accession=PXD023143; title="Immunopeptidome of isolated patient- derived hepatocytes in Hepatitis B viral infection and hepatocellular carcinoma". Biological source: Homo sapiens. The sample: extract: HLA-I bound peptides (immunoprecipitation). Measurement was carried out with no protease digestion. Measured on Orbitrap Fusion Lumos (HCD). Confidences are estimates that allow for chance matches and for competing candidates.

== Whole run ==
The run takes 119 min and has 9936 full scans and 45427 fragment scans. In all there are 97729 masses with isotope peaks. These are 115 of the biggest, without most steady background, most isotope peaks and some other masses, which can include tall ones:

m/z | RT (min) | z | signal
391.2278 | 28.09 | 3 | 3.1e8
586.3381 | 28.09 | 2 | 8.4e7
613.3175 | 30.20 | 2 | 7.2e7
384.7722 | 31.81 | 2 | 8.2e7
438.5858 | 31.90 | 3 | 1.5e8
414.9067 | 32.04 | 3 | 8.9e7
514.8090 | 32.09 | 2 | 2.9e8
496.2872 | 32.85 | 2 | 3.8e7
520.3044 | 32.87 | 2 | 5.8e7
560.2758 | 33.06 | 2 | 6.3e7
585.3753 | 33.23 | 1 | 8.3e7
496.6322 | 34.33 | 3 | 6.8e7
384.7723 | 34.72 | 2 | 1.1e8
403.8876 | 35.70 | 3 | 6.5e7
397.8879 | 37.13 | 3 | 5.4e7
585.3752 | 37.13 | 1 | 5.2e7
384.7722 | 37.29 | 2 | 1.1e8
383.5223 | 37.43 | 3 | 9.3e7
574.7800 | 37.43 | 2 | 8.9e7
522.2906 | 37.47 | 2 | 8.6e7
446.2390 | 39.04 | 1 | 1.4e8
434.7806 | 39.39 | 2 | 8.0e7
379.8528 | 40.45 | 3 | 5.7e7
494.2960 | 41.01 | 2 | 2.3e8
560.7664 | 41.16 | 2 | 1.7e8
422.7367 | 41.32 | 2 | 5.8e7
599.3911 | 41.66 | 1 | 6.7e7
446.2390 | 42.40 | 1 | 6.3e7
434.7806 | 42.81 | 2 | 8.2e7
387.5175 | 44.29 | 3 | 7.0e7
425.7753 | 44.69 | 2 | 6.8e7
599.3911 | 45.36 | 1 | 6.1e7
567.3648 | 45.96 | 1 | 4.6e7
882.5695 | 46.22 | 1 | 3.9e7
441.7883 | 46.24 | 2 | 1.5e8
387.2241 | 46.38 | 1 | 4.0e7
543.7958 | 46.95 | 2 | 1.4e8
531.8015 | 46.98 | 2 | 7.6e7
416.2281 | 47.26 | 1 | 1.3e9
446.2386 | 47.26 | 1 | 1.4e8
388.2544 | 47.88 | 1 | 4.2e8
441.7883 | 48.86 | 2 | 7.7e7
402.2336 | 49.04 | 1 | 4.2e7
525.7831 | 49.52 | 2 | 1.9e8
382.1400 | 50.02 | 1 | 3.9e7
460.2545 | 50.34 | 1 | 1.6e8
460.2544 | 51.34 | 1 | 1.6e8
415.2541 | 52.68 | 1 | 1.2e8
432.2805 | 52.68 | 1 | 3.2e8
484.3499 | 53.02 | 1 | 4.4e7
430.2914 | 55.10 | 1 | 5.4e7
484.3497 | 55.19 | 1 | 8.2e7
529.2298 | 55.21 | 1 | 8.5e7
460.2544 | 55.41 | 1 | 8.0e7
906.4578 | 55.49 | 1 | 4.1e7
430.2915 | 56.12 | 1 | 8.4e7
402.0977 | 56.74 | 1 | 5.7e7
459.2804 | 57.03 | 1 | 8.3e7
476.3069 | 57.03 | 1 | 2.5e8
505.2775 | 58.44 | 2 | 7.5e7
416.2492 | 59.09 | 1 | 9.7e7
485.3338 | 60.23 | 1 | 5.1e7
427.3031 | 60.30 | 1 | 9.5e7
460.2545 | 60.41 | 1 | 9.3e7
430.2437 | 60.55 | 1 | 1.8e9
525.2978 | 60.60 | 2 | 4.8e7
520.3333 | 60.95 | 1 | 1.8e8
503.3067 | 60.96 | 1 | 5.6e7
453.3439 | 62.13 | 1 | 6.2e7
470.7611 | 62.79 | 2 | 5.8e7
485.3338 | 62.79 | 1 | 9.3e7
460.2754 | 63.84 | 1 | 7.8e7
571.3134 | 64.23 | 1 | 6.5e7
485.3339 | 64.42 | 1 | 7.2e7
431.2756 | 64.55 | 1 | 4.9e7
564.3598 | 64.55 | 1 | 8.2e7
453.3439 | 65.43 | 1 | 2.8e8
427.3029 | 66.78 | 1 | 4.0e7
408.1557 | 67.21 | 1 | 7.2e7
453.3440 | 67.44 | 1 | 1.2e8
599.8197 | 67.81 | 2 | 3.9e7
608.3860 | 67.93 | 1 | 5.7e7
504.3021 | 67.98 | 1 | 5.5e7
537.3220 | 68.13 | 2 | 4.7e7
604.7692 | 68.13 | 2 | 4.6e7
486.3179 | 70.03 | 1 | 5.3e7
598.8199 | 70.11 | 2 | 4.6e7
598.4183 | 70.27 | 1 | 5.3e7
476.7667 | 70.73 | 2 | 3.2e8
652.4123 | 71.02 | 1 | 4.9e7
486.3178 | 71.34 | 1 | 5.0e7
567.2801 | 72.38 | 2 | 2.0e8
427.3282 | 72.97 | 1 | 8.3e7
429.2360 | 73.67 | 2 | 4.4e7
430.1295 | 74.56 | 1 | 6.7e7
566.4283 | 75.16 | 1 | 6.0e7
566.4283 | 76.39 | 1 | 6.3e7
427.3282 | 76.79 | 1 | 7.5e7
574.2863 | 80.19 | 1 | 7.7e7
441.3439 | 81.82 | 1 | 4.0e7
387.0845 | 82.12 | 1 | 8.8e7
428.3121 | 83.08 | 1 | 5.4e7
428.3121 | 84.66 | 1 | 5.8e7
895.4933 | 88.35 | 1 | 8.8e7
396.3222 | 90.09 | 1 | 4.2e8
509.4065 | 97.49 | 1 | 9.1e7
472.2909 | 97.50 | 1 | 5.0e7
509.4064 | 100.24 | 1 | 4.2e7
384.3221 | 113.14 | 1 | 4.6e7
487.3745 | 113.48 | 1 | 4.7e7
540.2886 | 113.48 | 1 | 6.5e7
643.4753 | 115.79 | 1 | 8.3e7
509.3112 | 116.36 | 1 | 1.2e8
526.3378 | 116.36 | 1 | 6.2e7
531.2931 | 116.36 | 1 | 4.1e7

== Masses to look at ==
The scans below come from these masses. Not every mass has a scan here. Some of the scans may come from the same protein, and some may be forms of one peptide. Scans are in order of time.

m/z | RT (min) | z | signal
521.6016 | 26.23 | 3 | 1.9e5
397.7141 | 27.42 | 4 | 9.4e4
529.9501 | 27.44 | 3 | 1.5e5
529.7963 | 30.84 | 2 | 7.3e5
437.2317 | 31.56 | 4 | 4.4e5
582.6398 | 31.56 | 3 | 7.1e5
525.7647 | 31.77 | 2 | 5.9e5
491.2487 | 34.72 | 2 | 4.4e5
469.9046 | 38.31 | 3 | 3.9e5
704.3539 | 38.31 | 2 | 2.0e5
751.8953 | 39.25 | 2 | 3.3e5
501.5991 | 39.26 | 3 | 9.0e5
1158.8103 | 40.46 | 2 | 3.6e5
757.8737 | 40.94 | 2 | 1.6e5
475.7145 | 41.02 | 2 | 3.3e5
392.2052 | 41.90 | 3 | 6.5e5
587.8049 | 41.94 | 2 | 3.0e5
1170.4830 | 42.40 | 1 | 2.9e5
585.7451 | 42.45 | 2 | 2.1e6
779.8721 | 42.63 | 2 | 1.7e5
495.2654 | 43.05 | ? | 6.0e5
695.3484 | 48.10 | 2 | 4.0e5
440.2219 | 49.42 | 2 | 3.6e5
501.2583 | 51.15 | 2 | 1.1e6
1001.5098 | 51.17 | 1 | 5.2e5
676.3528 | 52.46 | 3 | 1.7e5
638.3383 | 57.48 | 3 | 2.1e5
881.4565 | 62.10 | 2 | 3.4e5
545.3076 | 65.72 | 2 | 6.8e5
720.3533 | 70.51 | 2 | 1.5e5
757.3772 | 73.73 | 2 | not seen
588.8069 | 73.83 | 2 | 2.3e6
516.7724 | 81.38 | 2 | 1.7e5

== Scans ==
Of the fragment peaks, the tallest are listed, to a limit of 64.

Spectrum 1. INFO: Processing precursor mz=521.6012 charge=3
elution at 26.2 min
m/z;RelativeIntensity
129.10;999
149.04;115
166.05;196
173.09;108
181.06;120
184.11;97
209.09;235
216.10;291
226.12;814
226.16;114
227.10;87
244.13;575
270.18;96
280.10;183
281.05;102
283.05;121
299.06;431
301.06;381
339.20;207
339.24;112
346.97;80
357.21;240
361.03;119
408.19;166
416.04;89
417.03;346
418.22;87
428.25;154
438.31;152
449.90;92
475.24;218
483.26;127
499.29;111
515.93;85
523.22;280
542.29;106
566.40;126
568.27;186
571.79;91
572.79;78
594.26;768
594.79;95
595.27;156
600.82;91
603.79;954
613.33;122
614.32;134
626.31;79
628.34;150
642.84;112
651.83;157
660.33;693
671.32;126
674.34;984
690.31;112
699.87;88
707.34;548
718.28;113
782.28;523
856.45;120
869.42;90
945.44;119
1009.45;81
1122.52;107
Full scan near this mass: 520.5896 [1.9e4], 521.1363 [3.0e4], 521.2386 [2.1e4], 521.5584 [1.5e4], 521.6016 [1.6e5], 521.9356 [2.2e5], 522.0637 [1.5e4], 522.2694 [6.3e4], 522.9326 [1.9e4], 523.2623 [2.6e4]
Leading candidate: DKIAADNKLADKNM(ox)
Probability: 99%
Protein: Immunoglobulin G-binding protein A (spa, P38507, Staphylococcus aureus), a common contaminant
Peak annotations: y1 at 166.05; y2-64 at 216.10; b2-18 at 226.12; b2-17 at 227.10; b2 at 244.13; y2 at 280.10; b3-18 at 339.20; b3 at 357.21; y3 at 408.19; y7^2 at 418.22; b4 at 428.25; y8^2 at 475.24; y13^3 at 483.26; b5 at 499.29; precursor-17^3 at 515.93; y4 at 523.22; y10^2 at 568.27; y11-64^2 at 571.79; y5 at 594.26; y11-18^2 at 594.79; y11^2 at 603.79; b6 at 614.32; y12-64^2 at 628.34; y12-17^2 at 651.83; y12^2 at 660.33; y6 at 707.34; b8 at 856.45

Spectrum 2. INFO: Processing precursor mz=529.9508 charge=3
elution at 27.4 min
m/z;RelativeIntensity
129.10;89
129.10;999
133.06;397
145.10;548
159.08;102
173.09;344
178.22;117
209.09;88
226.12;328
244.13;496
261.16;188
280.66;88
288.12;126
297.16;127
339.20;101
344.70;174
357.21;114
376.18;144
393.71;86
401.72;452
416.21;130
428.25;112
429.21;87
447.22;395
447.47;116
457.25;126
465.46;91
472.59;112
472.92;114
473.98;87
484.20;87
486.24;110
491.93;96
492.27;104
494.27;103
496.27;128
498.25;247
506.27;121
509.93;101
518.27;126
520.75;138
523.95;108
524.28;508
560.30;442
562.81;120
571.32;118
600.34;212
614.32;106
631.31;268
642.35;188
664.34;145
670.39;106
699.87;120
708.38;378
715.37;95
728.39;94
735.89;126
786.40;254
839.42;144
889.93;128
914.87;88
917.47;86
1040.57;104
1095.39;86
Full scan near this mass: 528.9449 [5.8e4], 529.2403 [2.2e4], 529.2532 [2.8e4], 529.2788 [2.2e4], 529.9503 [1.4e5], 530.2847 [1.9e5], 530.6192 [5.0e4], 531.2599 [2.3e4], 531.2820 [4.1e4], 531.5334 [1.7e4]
Leading candidate: TADKIAADNKLADKN
Probability: 99%
Protein: Immunoglobulin G-binding protein A (spa, P38507, Staphylococcus aureus), a common contaminant
Peak annotations: y1 at 133.06; a2 at 145.10; b2 at 173.09; y2-17 at 244.13; y2 at 261.16; y5^2 at 280.66; b3 at 288.12; y6^2 at 344.70; DKI internal at 357.21; y3 at 376.18; y7^2 at 401.72; b4 at 416.21; ADKI internal at 428.25; y4-18 at 429.21; y4 at 447.22; y13^3 at 472.59; y13^3 isotope at 472.92; y9-17^2 at 486.24; y14^3 at 496.27; precursor-18^3 at 523.95; precursor-17^3 at 524.28; y5 at 560.30; b11^2 at 571.32; b6 at 600.34; y12-17^2 at 642.35; b13^2 at 664.34; y6-18 at 670.39; y13-17^2 at 699.87; y13^2 at 708.38; b14^2 at 728.39; b8 at 786.40; y8 at 917.47

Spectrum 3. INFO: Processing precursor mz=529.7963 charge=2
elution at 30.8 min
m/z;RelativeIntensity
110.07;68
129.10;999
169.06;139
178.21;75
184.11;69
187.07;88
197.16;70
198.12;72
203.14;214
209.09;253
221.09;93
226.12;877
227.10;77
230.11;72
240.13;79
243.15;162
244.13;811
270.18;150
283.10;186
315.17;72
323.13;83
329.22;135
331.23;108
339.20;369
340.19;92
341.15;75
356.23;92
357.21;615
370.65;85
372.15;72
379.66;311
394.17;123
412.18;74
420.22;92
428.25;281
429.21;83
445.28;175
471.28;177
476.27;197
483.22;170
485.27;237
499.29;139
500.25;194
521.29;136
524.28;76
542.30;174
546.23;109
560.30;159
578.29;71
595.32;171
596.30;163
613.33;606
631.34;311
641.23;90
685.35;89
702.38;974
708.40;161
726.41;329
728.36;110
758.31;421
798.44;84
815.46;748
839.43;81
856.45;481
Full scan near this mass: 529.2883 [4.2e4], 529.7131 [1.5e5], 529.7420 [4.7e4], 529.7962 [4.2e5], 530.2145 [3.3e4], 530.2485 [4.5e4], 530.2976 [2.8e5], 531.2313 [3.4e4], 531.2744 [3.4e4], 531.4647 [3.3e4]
Compared with scan 1, the neutral mass is about 504.20 Da lighter. Shared peaks include that scan's b2, b3, b4, b5 and b8. Moved by the same mass: scan 1's y6 to 203.14 (y2 here).
Leading candidate: DKIAADNKLA
Probability: 99%
Protein: Immunoglobulin G-binding protein A (spa, P38507, Staphylococcus aureus), a common contaminant
Peak annotations: AD internal at 187.07; y2 at 203.14; b2-18 at 226.12; b2-17 at 227.10; NK internal at 243.15; b2 at 244.13; a3 at 329.22; y3 at 331.23; b3-18 at 339.20; b3-17 at 340.19; NKL internal at 356.23; b3 at 357.21; AADN internal at 372.15; b8-17^2 at 420.22; b4 at 428.25; ADNK internal at 429.21; y4 at 445.28; b9-18^2 at 476.27; b9^2 at 485.27; b5 at 499.29; precursor-17^2 at 521.29; y5-18 at 542.30; y5 at 560.30; b6-18 at 596.30; y6-18 at 613.33; y6 at 631.34; y7-17 at 685.35; y7 at 702.38; b7 at 728.36; y8-17 at 798.44; y8 at 815.46; b8-17 at 839.43; b8 at 856.45

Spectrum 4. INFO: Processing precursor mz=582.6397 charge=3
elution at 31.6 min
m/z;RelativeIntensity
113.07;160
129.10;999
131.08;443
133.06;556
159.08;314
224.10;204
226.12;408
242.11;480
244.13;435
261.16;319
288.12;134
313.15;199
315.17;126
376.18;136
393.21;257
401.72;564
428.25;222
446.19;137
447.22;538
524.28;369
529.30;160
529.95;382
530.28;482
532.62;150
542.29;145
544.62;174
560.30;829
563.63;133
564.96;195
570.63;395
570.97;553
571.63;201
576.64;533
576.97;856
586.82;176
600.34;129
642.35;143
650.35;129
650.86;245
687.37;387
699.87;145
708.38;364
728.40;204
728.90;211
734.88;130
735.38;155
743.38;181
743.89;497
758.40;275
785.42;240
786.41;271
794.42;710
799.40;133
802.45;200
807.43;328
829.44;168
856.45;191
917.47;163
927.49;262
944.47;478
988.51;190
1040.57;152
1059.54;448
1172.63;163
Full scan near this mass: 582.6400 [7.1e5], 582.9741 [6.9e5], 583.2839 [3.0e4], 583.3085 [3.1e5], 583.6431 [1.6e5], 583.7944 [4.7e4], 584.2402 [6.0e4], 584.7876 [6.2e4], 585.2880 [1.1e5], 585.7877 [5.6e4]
Relative to scan 2, this peptide measures about 158.07 Da heavier. Recurring here: that scan's y1, y2, y3, y4, y5, y7^2, y8 and y13^2. Moved by the same mass, divided by the ion's charge: that scan's b3 to 446.19 (b5 here), b6 to 758.40 (b8 here), b8 to 944.47 (b10 here), b11^2 to 650.35 (b13^2 here), b13^2 to 743.38 (b15^2 here).
Leading candidate: GTTADKIAADNKLADKN
Probability: 99%
Protein: Immunoglobulin G-binding protein A (spa, P38507, Staphylococcus aureus), a common contaminant
Peak annotations: y2^2 at 131.08; y1 at 133.06; b2 at 159.08; b3-18 at 242.11; y2-17 at 244.13; y2 at 261.16; TAD internal at 288.12; b4-18 at 313.15; ADK internal at 315.17; y3 at 376.18; y7-17^2 at 393.21; y7^2 at 401.72; ADKI internal at 428.25; b5 at 446.19; y4 at 447.22; y15^3 at 529.95; y15^3 isotope at 530.28; y5-18 at 542.29; y5 at 560.30; y16^3 at 563.63; precursor-18^3 at 576.64; precursor-17^3 at 576.97; y11^2 at 586.82; y12-17^2 at 642.35; b13^2 at 650.35; y12^2 at 650.86; b7 at 687.37; y13-17^2 at 699.87; y13^2 at 708.38; y14-17^2 at 735.38; b15^2 at 743.38; y14^2 at 743.89; b8 at 758.40; y7-17 at 785.42; y15^2 at 794.42; y7 at 802.45; b16^2 at 807.43; b9 at 829.44; y8 at 917.47; b10 at 944.47; y9 at 988.51; y10 at 1059.54; y11 at 1172.63

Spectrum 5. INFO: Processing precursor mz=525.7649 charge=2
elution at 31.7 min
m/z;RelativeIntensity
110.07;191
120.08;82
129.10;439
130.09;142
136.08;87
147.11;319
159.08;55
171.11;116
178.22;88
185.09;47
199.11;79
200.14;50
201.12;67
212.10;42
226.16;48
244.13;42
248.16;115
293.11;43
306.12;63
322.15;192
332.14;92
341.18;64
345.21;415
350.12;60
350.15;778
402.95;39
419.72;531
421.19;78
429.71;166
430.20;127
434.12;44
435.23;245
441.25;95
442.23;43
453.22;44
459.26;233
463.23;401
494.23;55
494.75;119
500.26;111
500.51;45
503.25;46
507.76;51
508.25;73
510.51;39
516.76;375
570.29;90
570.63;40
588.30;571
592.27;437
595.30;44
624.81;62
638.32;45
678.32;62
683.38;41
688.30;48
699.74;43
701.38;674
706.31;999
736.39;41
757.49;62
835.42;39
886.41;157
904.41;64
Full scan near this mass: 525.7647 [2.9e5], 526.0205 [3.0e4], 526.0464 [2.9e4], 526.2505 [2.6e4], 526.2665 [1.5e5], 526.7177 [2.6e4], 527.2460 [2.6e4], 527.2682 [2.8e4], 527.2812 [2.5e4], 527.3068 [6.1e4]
Leading candidate: (pyro)-QTHLENPTK
Probability: 99%
Protein: Microphthalmia-associated transcription factor (MITF, O75030)
Peak annotations: immonium H at 110.07; y1-18 at 129.10; y1-17 at 130.09; y1 at 147.11; PT-28 internal at 171.11; a2 at 185.09; PT internal at 199.11; NP internal at 212.10; y2 at 248.16; a3 at 322.15; b3-18 at 332.14; y3 at 345.21; b3 at 350.15; y7^2 at 419.72; a4 at 435.23; y4-18 at 441.25; y4-17 at 442.23; y4 at 459.26; b4 at 463.23; HLEN internal at 494.23; precursor-18^2 at 516.76; y5-18 at 570.29; y5 at 588.30; b5 at 592.27; a6 at 678.32; y6-18 at 683.38; b6-18 at 688.30; y6 at 701.38; b6 at 706.31; b8-18 at 886.41; b8 at 904.41

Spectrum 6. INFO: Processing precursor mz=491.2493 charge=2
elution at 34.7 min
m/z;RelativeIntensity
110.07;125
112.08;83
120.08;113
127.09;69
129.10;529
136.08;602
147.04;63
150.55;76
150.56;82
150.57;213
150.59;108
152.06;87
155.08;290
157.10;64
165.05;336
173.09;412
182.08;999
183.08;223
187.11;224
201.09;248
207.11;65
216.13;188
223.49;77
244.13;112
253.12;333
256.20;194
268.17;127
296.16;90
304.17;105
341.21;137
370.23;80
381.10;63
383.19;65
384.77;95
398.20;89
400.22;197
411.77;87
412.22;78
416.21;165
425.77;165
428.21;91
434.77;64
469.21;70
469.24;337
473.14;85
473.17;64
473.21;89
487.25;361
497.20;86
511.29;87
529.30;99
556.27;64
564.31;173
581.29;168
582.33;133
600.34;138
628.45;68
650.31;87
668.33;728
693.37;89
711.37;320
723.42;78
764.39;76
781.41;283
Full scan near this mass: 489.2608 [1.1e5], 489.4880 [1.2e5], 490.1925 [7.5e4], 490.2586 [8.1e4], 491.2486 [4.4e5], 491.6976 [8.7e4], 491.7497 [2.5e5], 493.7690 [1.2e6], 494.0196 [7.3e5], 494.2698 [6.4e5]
Leading candidate: EAISKAEAY
Probability: 99%
Protein: Rab effector MyRIP (MYRIP, Q8NFW9)
Peak annotations: immonium Y at 136.08; a2 at 173.09; y1 at 182.08; b2-18 at 183.08; b2 at 201.09; SK internal at 216.13; y2 at 253.12; b3-18 at 296.16; b4-18 at 383.19; KAEA internal at 400.22; SKAE internal at 416.21; b5-18 at 511.29; b5 at 529.30; y5 at 581.29; b6-18 at 582.33; b6 at 600.34; y6-18 at 650.31; y6 at 668.33; b7-18 at 711.37; y7 at 781.41

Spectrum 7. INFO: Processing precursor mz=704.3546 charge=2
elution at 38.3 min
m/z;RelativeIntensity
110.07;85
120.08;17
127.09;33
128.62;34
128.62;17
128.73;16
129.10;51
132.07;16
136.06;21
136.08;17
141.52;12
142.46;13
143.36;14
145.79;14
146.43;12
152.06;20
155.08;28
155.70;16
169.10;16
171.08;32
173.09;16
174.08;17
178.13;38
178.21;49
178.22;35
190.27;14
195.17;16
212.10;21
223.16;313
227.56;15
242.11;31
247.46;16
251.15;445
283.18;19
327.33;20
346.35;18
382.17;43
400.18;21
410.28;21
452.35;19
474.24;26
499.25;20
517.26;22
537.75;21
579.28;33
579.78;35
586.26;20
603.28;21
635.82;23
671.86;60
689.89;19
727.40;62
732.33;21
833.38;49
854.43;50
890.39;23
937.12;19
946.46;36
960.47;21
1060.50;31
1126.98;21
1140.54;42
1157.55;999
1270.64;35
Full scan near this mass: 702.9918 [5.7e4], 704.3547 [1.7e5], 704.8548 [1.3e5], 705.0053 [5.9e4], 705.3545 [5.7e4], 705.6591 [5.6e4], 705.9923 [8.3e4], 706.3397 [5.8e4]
Leading candidate: HLPNLTEEQRNG
Probability: 99%
Protein: Immunoglobulin G-binding protein A (spa, P38507, Staphylococcus aureus), a common contaminant
Peak annotations: immonium H at 110.07; PN internal at 212.10; a2 at 223.16; b2 at 251.15; y4 at 474.24; y10^2 at 579.28; y10^2 isotope at 579.78; y5-17 at 586.26; y5 at 603.28; y11^2 at 635.82; y6 at 732.33; y7 at 833.38; y8 at 946.46; y9 at 1060.50; y10-17 at 1140.54; y10 at 1157.55; y11 at 1270.64

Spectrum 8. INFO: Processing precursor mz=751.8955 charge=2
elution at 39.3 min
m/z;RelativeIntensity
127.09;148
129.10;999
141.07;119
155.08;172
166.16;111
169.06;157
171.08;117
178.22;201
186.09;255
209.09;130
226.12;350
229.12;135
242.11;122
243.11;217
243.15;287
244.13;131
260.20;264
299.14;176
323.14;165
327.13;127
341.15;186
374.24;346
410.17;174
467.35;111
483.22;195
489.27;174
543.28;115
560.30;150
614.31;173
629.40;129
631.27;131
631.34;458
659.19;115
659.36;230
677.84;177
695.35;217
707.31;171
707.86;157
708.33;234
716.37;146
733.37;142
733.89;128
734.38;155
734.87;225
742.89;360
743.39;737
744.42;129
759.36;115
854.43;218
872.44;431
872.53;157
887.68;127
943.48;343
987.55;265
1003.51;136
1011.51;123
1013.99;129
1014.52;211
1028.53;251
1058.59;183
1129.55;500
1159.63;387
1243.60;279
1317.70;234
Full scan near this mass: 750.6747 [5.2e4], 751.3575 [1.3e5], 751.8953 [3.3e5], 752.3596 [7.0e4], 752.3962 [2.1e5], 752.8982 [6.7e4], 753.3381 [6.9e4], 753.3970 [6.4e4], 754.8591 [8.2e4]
Leading candidate: ANGTTADKIAADNKL
Probability: 99%
Protein: Immunoglobulin G-binding protein A (spa, P38507, Staphylococcus aureus), a common contaminant
Peak annotations: b2-17 at 169.06; b2 at 186.09; b3 at 243.11; NK internal at 243.15; DK internal at 244.13; y2 at 260.20; b4-17 at 327.13; y3 at 374.24; y4 at 489.27; y5-17 at 543.28; y5 at 560.30; y6-17 at 614.31; b7 at 631.27; y6 at 631.34; y13^2 at 659.36; b14-17^2 at 677.84; y14-17^2 at 707.86; y14^2 at 716.37; precursor-18^2 at 742.89; precursor-17^2 at 743.39; y7 at 744.42; b8 at 759.36; b9-18 at 854.43; b9 at 872.44; y8 at 872.53; b10 at 943.48; y9 at 987.55; b11 at 1014.52; y10 at 1058.59; b12 at 1129.55; y11 at 1159.63; b13 at 1243.60; y13 at 1317.70

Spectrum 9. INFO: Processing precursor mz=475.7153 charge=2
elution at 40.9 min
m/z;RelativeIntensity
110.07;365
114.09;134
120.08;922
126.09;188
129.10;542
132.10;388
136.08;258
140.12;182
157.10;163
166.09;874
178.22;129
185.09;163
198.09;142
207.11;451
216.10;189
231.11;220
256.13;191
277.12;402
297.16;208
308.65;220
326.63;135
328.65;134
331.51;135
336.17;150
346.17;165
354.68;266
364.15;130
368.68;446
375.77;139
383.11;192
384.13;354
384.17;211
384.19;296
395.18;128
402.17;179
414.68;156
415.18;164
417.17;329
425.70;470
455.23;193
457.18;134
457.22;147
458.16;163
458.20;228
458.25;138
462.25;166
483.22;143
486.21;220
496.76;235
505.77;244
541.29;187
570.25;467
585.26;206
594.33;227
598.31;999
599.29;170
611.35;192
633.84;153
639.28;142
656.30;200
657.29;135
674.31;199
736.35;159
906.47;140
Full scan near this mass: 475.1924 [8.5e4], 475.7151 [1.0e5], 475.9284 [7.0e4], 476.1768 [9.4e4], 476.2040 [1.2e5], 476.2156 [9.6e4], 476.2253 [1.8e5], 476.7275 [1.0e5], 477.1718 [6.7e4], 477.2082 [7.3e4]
Leading candidate: SPAQADSQF
Probability: 99%
Protein: Band 4.1-like protein 2 (EPB41L2, O43491)
Peak annotations: immonium F at 120.08; a2 at 157.10; y1 at 166.09; b2 at 185.09; b3 at 256.13; y2-17 at 277.12; PAQ internal at 297.16; y3-17 at 364.15; b4 at 384.19; b5 at 455.23; PAQAD internal at 483.22; b6 at 570.25; b7-18 at 639.28; b7 at 657.29

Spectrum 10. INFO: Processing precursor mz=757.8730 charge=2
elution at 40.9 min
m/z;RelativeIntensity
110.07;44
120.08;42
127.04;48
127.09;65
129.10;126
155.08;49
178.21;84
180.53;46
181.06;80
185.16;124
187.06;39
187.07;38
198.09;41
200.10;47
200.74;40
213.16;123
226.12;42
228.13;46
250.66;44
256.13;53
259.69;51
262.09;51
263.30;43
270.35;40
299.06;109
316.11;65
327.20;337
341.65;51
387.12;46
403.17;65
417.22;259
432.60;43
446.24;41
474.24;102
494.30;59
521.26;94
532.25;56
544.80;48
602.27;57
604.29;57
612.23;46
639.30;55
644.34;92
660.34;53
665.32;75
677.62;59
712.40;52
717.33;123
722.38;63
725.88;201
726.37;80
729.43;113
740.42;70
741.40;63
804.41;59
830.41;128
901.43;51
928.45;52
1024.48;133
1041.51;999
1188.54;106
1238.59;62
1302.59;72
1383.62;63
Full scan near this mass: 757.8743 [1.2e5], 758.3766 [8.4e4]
Leading candidate: VLNM(ox)PNLNADQRN
Probability: 99%
Protein: Immunoglobulin G-binding protein A (spa, P38507, Staphylococcus aureus), a common contaminant
Peak annotations: a2 at 185.16; AD internal at 187.07; b2 at 213.16; LN internal at 228.13; NM(ox) internal at 262.09; b3 at 327.20; y3 at 417.22; b4 at 474.24; y9^2 at 521.26; y4 at 532.25; y6 at 717.33; precursor-64^2 at 725.88; y7 at 830.41; y9-17 at 1024.48; y9 at 1041.51; y10 at 1188.54; y11-64 at 1238.59; y11 at 1302.59

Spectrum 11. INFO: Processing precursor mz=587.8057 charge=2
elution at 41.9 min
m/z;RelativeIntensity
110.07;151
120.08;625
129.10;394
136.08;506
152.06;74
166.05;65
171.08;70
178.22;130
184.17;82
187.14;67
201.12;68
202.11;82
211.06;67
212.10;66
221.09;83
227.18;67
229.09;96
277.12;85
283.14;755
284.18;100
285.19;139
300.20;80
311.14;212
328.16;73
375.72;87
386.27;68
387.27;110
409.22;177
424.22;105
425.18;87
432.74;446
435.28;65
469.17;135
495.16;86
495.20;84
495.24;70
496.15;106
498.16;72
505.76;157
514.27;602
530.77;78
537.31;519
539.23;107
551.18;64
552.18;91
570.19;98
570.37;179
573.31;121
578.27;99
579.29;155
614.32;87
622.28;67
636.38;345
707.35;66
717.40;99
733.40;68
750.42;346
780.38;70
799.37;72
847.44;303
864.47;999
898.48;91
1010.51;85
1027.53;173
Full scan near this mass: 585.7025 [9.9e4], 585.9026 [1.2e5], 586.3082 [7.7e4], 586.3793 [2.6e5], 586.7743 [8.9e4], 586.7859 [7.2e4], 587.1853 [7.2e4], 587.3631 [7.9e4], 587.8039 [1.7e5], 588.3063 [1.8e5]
Leading candidate: FYNNVKSRF
Probability: 99%
Protein: Rab effector MyRIP (MYRIP, Q8NFW9)
Peak annotations: immonium F at 120.08; immonium Y at 136.08; NN internal at 229.09; a2 at 283.14; b2 at 311.14; NNV internal at 328.16; y6^2 at 375.72; y3 at 409.22; y7-17^2 at 424.22; b3 at 425.18; y7^2 at 432.74; y8-17^2 at 505.76; y8^2 at 514.27; y4 at 537.31; b4 at 539.23; precursor-17^2 at 579.29; y5 at 636.38; y6-17 at 733.40; y6 at 750.42; y7-17 at 847.44; y7 at 864.47; y8-17 at 1010.51; y8 at 1027.53

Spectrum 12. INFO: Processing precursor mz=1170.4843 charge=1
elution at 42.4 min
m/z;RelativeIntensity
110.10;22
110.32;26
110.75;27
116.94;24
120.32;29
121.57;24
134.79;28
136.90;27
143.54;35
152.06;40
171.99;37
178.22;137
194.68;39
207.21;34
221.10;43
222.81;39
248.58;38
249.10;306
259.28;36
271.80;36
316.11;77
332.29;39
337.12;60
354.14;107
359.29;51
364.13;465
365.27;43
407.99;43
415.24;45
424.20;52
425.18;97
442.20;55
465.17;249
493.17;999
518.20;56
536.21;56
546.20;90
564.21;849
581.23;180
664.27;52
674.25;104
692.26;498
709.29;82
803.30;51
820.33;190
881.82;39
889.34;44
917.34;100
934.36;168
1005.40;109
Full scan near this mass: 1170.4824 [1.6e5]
Leading candidate: (pyro)-QHDEAQQNAF
Probability: 99%
Protein: Immunoglobulin G-binding protein A (spa, P38507, Staphylococcus aureus), a common contaminant
Peak annotations: a2 at 221.10; b2 at 249.10; DEA internal at 316.11; b3 at 364.13; AQQN internal at 442.20; a4 at 465.17; b4 at 493.17; a5 at 536.21; b5-18 at 546.20; b5 at 564.21; a6 at 664.27; b6-18 at 674.25; b6 at 692.26; b7-17 at 803.30; b7 at 820.33; b8-17 at 917.34; b8 at 934.36; b9 at 1005.40

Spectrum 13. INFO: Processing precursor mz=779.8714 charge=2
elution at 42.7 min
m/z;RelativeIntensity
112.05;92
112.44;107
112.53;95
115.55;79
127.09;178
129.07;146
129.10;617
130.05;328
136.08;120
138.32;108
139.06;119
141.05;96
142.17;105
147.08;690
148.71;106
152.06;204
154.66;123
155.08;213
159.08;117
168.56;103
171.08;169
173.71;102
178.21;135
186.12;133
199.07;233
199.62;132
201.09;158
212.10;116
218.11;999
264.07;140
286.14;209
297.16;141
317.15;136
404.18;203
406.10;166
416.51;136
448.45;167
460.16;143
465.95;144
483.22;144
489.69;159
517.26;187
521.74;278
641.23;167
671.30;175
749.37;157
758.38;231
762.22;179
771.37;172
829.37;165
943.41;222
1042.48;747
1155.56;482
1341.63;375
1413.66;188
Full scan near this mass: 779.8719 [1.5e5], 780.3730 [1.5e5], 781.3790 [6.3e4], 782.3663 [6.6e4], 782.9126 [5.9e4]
Leading candidate: KDDPSQSANVLGEAQ
Probability: 99%
Protein: Immunoglobulin G-binding protein A (spa, P38507, Staphylococcus aureus), a common contaminant
Peak annotations: y1-18 at 129.07; y1-17 at 130.05; y1 at 147.08; SA internal at 159.08; y2-17 at 201.09; y2 at 218.11; y4 at 404.18; y5 at 517.26; b10^2 at 521.74; b6 at 671.30; b8 at 829.37; b9 at 943.41; b10 at 1042.48; b11 at 1155.56; b13 at 1341.63

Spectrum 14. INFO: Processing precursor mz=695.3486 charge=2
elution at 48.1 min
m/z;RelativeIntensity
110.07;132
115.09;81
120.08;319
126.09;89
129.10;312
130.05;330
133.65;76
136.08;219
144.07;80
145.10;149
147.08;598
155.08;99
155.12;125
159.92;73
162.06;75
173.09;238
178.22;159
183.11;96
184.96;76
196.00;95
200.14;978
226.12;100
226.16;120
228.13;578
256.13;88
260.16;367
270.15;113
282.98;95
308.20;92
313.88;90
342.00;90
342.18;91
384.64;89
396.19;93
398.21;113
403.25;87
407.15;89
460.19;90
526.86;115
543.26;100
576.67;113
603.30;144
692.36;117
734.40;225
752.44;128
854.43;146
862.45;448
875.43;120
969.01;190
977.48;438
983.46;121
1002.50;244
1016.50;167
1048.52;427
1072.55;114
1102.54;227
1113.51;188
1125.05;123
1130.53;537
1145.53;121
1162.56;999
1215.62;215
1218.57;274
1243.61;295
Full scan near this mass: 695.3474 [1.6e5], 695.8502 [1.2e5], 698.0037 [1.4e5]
Leading candidate: NLNADQRNGFIQ
Probability: 99%
Protein: Immunoglobulin G-binding protein A (spa, P38507, Staphylococcus aureus), a common contaminant
Peak annotations: immonium F at 120.08; y1-17 at 130.05; y1 at 147.08; a2 at 200.14; b2 at 228.13; y2 at 260.16; b3 at 342.18; b4-17 at 396.19; y6 at 734.40; y7 at 862.45; y8 at 977.48; b9 at 983.46; y9 at 1048.52; a10 at 1102.54; b10-17 at 1113.51; b10 at 1130.53; y10-17 at 1145.53; y10 at 1162.56; a11 at 1215.62; b11 at 1243.61

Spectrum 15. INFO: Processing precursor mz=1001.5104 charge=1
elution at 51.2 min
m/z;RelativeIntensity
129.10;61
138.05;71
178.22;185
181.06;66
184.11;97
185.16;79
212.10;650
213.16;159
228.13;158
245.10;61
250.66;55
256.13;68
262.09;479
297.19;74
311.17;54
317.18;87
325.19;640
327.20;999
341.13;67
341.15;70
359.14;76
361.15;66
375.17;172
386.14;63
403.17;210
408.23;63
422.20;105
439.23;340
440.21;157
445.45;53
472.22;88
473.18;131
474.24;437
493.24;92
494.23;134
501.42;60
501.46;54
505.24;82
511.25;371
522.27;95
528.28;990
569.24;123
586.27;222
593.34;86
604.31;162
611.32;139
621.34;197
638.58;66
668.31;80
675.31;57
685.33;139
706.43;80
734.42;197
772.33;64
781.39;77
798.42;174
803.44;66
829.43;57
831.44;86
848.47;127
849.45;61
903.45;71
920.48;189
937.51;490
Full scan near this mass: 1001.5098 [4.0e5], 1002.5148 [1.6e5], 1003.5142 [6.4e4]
Relative to scan 10, this peptide measures about 513.23 Da lighter. The peaks in common include scan 10's b2, b3 and b4. Shifted by that mass: that scan's y7 to 317.18 (y3 here), y9 to 528.28 (y5 here), y10 to 675.31 (y6 here).
Leading candidate: VLNM(ox)PNLNA
Probability: 95%
Protein: Immunoglobulin G-binding protein A (spa, P38507, Staphylococcus aureus), a common contaminant
Peak annotations: a2 at 185.16; b2 at 213.16; y3 at 317.18; PNL internal at 325.19; b3 at 327.20; NM(ox)P internal at 359.14; LNM(ox) internal at 375.17; PNLN internal at 439.23; LNM(ox)P internal at 472.22; NM(ox)PN internal at 473.18; b4 at 474.24; y5-17 at 511.25; y5 at 528.28; y6-64 at 611.32; b6-64 at 621.34; b6-17 at 668.31; y6 at 675.31; b6 at 685.33; b7-64 at 734.42; y7-17 at 772.33; b7-17 at 781.39; b7 at 798.42; b8-64 at 848.47; precursor-64 at 937.51

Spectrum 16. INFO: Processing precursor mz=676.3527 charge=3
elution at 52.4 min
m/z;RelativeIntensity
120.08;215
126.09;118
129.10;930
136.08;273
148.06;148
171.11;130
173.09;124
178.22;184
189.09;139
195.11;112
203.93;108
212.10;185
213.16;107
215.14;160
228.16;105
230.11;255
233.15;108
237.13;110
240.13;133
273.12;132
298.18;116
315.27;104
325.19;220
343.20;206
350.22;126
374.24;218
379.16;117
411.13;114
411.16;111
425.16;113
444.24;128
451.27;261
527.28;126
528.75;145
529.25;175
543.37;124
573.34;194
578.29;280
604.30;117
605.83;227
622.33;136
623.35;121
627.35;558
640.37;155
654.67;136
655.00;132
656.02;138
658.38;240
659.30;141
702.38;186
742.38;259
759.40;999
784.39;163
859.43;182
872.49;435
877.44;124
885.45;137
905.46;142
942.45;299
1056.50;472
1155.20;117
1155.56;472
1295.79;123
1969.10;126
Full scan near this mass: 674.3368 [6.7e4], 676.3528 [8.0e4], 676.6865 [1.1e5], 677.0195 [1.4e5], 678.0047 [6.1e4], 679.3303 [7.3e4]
Leading candidate: LKDDPSQSANVLGEAQKLN
Probability: 90%
Protein: Immunoglobulin G-binding protein A (spa, P38507, Staphylococcus aureus), a common contaminant
Peak annotations: SAN internal at 273.12; y3 at 374.24; b10^2 at 528.75; b10^2 isotope at 529.25; y5 at 573.34; b11^2 at 578.29; y12^2 at 622.33; y6 at 702.38; y7-17 at 742.38; y7 at 759.40; b7 at 784.39; y8 at 872.49; b9 at 942.45; b10 at 1056.50; b11 at 1155.56

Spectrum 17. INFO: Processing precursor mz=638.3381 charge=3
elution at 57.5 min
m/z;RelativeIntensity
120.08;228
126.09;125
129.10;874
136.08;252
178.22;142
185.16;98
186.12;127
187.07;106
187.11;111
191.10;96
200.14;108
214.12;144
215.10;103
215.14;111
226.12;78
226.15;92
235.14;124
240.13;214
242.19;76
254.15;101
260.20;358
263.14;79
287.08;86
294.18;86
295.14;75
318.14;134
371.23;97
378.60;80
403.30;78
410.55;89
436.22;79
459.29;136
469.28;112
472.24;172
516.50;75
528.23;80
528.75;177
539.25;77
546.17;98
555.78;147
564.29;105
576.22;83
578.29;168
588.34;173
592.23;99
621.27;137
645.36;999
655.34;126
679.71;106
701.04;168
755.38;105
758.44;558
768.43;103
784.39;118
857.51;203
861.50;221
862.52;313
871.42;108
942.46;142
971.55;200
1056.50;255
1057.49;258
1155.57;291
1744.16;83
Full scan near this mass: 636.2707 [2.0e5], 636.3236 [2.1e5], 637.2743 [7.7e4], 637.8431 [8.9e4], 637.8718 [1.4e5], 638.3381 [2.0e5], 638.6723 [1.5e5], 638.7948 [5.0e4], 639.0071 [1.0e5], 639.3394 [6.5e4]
Relative to scan 16, this peptide measures about 114.04 Da lighter. Shared peaks include that scan's b7, b9, b10, b10^2, b11 and b11^2. Shifted by that mass: that scan's y3 to 260.20 (y2 here), y5 to 459.29 (y4 here), y6 to 588.34 (y5 here), y7 to 645.36 (y6 here), y8 to 758.44 (y7 here).
Leading candidate: LKDDPSQSANVLGEAQKL
Probability: 98%
Protein: Immunoglobulin G-binding protein A (spa, P38507, Staphylococcus aureus), a common contaminant
Peak annotations: NV-28 internal at 186.12; GE internal at 187.07; NV internal at 214.12; b2 at 242.19; y2 at 260.20; y3-17 at 371.23; b8^2 at 436.22; y4 at 459.29; b4 at 472.24; b10^2 at 528.75; b11^2 at 578.29; y5 at 588.34; y6 at 645.36; y7 at 758.44; b7 at 784.39; y8 at 857.51; b8 at 871.42; b9 at 942.46; y9 at 971.55; b10 at 1056.50; b10 isotope at 1057.49; b11 at 1155.57

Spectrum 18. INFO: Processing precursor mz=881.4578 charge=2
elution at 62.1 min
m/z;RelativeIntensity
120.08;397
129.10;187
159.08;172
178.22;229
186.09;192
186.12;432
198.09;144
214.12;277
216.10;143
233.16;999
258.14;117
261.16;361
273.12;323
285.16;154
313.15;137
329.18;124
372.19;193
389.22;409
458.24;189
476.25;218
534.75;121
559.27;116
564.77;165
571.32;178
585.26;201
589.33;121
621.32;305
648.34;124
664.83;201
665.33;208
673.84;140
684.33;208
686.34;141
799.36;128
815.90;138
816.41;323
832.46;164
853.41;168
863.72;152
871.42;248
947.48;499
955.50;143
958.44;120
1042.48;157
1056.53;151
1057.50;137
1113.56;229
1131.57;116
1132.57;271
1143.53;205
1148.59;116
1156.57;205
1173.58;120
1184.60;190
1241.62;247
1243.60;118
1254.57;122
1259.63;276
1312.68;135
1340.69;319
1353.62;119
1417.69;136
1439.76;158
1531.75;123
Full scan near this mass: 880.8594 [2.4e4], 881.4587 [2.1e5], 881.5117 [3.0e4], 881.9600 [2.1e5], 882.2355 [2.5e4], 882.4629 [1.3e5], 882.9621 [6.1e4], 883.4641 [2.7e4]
Leading candidate: FIQSLKDDPSQSANVL
Probability: 99%
Protein: Immunoglobulin G-binding protein A (spa, P38507, Staphylococcus aureus), a common contaminant
Peak annotations: immonium F at 120.08; SA internal at 159.08; AN internal at 186.09; NV-28 internal at 186.12; QS-18 internal at 198.09; NV internal at 214.12; QS internal at 216.10; a2 at 233.16; b2 at 261.16; SAN internal at 273.12; ANV internal at 285.16; PSQ internal at 313.15; IQS internal at 329.18; b3-17 at 372.19; b3 at 389.22; b4-18 at 458.24; b4 at 476.25; b5-18 at 571.32; PSQSAN internal at 585.26; b5 at 589.33; b11-18^2 at 621.32; b12-18^2 at 664.83; b12-17^2 at 665.33; b12^2 at 673.84; b15^2 at 815.90; b7 at 832.46; b8 at 947.48; b10-18 at 1113.56; b10 at 1131.57; y11-17 at 1156.57; y11 at 1173.58; b11-18 at 1241.62; b11 at 1259.63; b13 at 1417.69; b14 at 1531.75

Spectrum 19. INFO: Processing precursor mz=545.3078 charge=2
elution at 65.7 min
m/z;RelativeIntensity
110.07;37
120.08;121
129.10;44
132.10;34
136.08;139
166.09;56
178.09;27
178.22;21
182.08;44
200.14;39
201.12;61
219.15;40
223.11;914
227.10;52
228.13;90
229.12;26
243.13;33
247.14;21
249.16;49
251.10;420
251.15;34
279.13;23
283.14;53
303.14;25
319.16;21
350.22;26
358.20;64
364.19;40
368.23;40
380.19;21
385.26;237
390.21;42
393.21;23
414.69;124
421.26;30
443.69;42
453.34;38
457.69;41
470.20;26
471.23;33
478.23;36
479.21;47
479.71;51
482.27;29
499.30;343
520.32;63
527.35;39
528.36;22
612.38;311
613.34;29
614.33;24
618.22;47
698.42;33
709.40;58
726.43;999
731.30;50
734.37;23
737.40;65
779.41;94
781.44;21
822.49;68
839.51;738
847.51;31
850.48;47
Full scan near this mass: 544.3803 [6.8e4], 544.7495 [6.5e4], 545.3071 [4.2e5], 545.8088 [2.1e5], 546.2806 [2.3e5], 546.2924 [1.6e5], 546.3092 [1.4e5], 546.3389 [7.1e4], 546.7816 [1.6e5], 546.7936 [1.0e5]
Leading candidate: SYINLNPRL
Probability: 99%
Protein: Ubiquitin carboxyl-terminal hydrolase 24 (USP24, Q9UPU5)
Peak annotations: y1 at 132.10; immonium Y at 136.08; IN-28 internal at 200.14; a2 at 223.11; IN internal at 228.13; b2 at 251.10; b3 at 364.19; y3-17 at 368.23; y3 at 385.26; b4 at 478.23; y4-17 at 482.27; y4 at 499.30; y5 at 612.38; y6-17 at 709.40; y6 at 726.43; y7-17 at 822.49; y7 at 839.51

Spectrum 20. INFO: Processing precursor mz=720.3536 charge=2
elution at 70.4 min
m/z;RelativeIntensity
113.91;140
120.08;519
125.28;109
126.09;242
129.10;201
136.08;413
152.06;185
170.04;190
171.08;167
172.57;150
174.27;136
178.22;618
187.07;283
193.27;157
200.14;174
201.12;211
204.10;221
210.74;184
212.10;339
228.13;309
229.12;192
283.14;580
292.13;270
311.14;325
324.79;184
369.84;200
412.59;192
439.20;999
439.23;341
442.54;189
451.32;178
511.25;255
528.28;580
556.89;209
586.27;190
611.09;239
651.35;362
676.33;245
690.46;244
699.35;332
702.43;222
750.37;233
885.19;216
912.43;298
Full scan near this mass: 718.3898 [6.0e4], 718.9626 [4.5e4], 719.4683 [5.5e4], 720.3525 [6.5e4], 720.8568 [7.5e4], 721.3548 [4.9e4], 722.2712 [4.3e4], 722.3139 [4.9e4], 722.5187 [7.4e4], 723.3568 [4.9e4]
Relative to scan 15, the neutral mass is about 438.19 Da heavier. Recurring here: that scan's y5. Moved by the same mass: scan 15's b2 to 651.35 (b5 here), b4 to 912.43 (b7 here).
Leading candidate: FYQVLNM(ox)PNLNA
Probability: 85%
Protein: Immunoglobulin G-binding protein A (spa, P38507, Staphylococcus aureus), a common contaminant
Peak annotations: immonium F at 120.08; immonium Y at 136.08; y2-17 at 187.07; y2 at 204.10; a2 at 283.14; b2 at 311.14; b3 at 439.20; PNLN internal at 439.23; y5-17 at 511.25; y5 at 528.28; b5 at 651.35; b7 at 912.43

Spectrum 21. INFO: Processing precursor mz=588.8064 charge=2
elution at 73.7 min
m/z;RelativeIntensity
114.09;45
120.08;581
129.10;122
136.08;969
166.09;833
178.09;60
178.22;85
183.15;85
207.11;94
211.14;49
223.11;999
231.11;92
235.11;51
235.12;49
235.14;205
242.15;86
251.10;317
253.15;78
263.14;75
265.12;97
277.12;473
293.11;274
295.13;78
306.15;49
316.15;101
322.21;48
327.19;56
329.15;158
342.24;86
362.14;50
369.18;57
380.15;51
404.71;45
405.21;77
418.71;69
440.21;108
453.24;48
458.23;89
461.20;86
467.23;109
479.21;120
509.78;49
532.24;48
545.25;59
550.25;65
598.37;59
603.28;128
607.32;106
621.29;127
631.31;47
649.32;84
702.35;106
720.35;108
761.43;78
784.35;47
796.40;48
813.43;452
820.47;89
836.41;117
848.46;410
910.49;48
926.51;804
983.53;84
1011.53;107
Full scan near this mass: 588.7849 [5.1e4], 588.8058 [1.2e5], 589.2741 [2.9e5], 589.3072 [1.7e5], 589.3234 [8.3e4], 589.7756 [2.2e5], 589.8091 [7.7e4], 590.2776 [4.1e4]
Leading candidate: SYLSRLQYF
Probability: 99%
Protein: Ras GTPase-activating-like protein IQGAP2 (IQGAP2, Q13576)
Peak annotations: immonium F at 120.08; immonium Y at 136.08; y1 at 166.09; a2 at 223.11; LQ internal at 242.15; b2 at 251.10; y2 at 329.15; LQY internal at 405.21; b5 at 607.32; y6-17 at 796.40; y6 at 813.43; a7 at 820.47; b7 at 848.46; y7 at 926.51; a8 at 983.53; b8 at 1011.53

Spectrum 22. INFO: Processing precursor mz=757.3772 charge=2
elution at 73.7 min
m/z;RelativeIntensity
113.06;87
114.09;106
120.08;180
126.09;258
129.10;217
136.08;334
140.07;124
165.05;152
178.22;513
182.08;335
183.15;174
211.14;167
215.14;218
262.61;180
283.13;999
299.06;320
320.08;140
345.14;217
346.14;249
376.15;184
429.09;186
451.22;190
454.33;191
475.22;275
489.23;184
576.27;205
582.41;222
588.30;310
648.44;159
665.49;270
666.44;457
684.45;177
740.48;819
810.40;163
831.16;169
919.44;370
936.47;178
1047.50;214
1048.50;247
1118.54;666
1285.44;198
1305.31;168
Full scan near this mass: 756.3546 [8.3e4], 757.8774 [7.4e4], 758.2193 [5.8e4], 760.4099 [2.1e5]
Leading candidate: LPYDVTTEQALTY
Probability: 99%
Protein: Ras GTPase-activating-like protein IQGAP2 (IQGAP2, Q13576)
Peak annotations: immonium Y at 136.08; y1 at 182.08; a2 at 183.15; b2 at 211.14; y2 at 283.13; PYD internal at 376.15; PYDV internal at 475.22; b4 at 489.23; b5 at 588.30; b8 at 919.44; b9 at 1047.50; b9 isotope at 1048.50; b10 at 1118.54

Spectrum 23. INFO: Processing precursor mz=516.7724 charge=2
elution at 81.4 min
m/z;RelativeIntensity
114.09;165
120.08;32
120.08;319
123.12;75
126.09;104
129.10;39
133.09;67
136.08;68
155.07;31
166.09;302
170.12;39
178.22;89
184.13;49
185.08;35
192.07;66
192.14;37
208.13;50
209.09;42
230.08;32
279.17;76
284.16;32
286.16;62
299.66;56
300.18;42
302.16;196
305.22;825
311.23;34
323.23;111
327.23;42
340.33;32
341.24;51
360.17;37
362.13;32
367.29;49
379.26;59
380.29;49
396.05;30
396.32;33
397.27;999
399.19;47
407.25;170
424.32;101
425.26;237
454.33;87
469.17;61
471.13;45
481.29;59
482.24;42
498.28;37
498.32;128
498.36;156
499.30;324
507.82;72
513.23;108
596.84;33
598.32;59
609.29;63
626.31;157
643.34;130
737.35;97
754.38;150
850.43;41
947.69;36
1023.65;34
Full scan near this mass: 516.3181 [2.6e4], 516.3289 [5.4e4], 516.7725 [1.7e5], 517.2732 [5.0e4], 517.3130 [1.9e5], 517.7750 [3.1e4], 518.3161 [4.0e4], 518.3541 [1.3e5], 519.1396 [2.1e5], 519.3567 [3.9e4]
Leading candidate: SPVDNIQIF
Probability: 99%
Protein: Ubiquitin carboxyl-terminal hydrolase 24 (USP24, Q9UPU5)
Peak annotations: immonium F at 120.08; y1 at 166.09; y2 at 279.17; b3 at 284.16; b4 at 399.19; b5 at 513.23; a6 at 598.32; b6-17 at 609.29; b6 at 626.31; b7-17 at 737.35; b7 at 754.38; b8-17 at 850.43

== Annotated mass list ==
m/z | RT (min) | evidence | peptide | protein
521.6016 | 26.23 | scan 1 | DKIAADNKLADKNM(ox) | spa of Staphylococcus aureus, a contaminant
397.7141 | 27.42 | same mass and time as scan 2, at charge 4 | TADKIAADNKLADKN | spa of Staphylococcus aureus, a contaminant
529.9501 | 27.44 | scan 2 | TADKIAADNKLADKN | spa of Staphylococcus aureus, a contaminant
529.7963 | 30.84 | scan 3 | DKIAADNKLA | spa of Staphylococcus aureus, a contaminant
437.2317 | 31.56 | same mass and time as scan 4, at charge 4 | GTTADKIAADNKLADKN | spa of Staphylococcus aureus, a contaminant
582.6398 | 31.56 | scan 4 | GTTADKIAADNKLADKN | spa of Staphylococcus aureus, a contaminant
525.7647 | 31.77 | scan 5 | (pyro)-QTHLENPTK | MITF
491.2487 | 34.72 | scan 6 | EAISKAEAY | MYRIP
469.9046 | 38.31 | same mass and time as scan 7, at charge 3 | HLPNLTEEQRNG | spa of Staphylococcus aureus, a contaminant
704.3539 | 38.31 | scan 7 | HLPNLTEEQRNG | spa of Staphylococcus aureus, a contaminant
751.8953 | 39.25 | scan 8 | ANGTTADKIAADNKL | spa of Staphylococcus aureus, a contaminant
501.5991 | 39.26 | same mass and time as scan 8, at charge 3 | ANGTTADKIAADNKL | spa of Staphylococcus aureus, a contaminant
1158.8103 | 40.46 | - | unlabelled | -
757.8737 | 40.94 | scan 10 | VLNM(ox)PNLNADQRN | spa of Staphylococcus aureus, a contaminant
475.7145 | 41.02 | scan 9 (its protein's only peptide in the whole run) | SPAQADSQF | EPB41L2 (rests on one peptide)
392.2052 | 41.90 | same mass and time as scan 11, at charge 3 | FYNNVKSRF | MYRIP
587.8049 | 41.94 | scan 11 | FYNNVKSRF | MYRIP
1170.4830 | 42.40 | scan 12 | (pyro)-QHDEAQQNAF | spa of Staphylococcus aureus, a contaminant
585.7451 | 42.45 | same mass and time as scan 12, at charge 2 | (pyro)-QHDEAQQNAF | spa of Staphylococcus aureus, a contaminant
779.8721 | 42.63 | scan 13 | KDDPSQSANVLGEAQ | spa of Staphylococcus aureus, a contaminant
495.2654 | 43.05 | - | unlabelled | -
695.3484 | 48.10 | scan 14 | NLNADQRNGFIQ | spa of Staphylococcus aureus, a contaminant
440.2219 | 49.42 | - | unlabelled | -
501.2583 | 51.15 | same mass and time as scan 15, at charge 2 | VLNM(ox)PNLNA | spa of Staphylococcus aureus, a contaminant
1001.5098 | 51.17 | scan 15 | VLNM(ox)PNLNA | spa of Staphylococcus aureus, a contaminant
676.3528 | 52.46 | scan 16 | LKDDPSQSANVLGEAQKLN | spa of Staphylococcus aureus, a contaminant
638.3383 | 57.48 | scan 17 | LKDDPSQSANVLGEAQKL | spa of Staphylococcus aureus, a contaminant
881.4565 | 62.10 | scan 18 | FIQSLKDDPSQSANVL | spa of Staphylococcus aureus, a contaminant
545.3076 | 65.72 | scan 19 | SYINLNPRL | USP24
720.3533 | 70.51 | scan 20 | FYQVLNM(ox)PNLNA | spa of Staphylococcus aureus, a contaminant
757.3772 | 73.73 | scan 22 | LPYDVTTEQALTY | IQGAP2
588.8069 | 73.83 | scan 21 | SYLSRLQYF | IQGAP2
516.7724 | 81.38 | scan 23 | SPVDNIQIF | USP24

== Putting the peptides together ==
- Scans 1, 2, 3, 4, 7, 8, 10, 12, 13, 14, 15, 16, 17, 18 and 20: 15 peptides of Immunoglobulin G-binding protein A (spa, P38507, Staphylococcus aureus), a common contaminant. These scans cover residues 38-86, 287-298 and 429-448 of its 508 residues.
- Scans 6 and 11: 2 peptides of Rab effector MyRIP (MYRIP, Q8NFW9). These scans cover residues 121-129 and 204-212 of its 859 residues.
- Scans 19 and 23: 2 peptides of Ubiquitin carboxyl-terminal hydrolase 24 (USP24, Q9UPU5). These scans cover residues 850-858 and 996-1004 of its 2620 residues.
- Scans 21 and 22: 2 peptides of Ras GTPase-activating-like protein IQGAP2 (IQGAP2, Q13576). These scans cover residues 739-747 and 1025-1037 of its 1575 residues.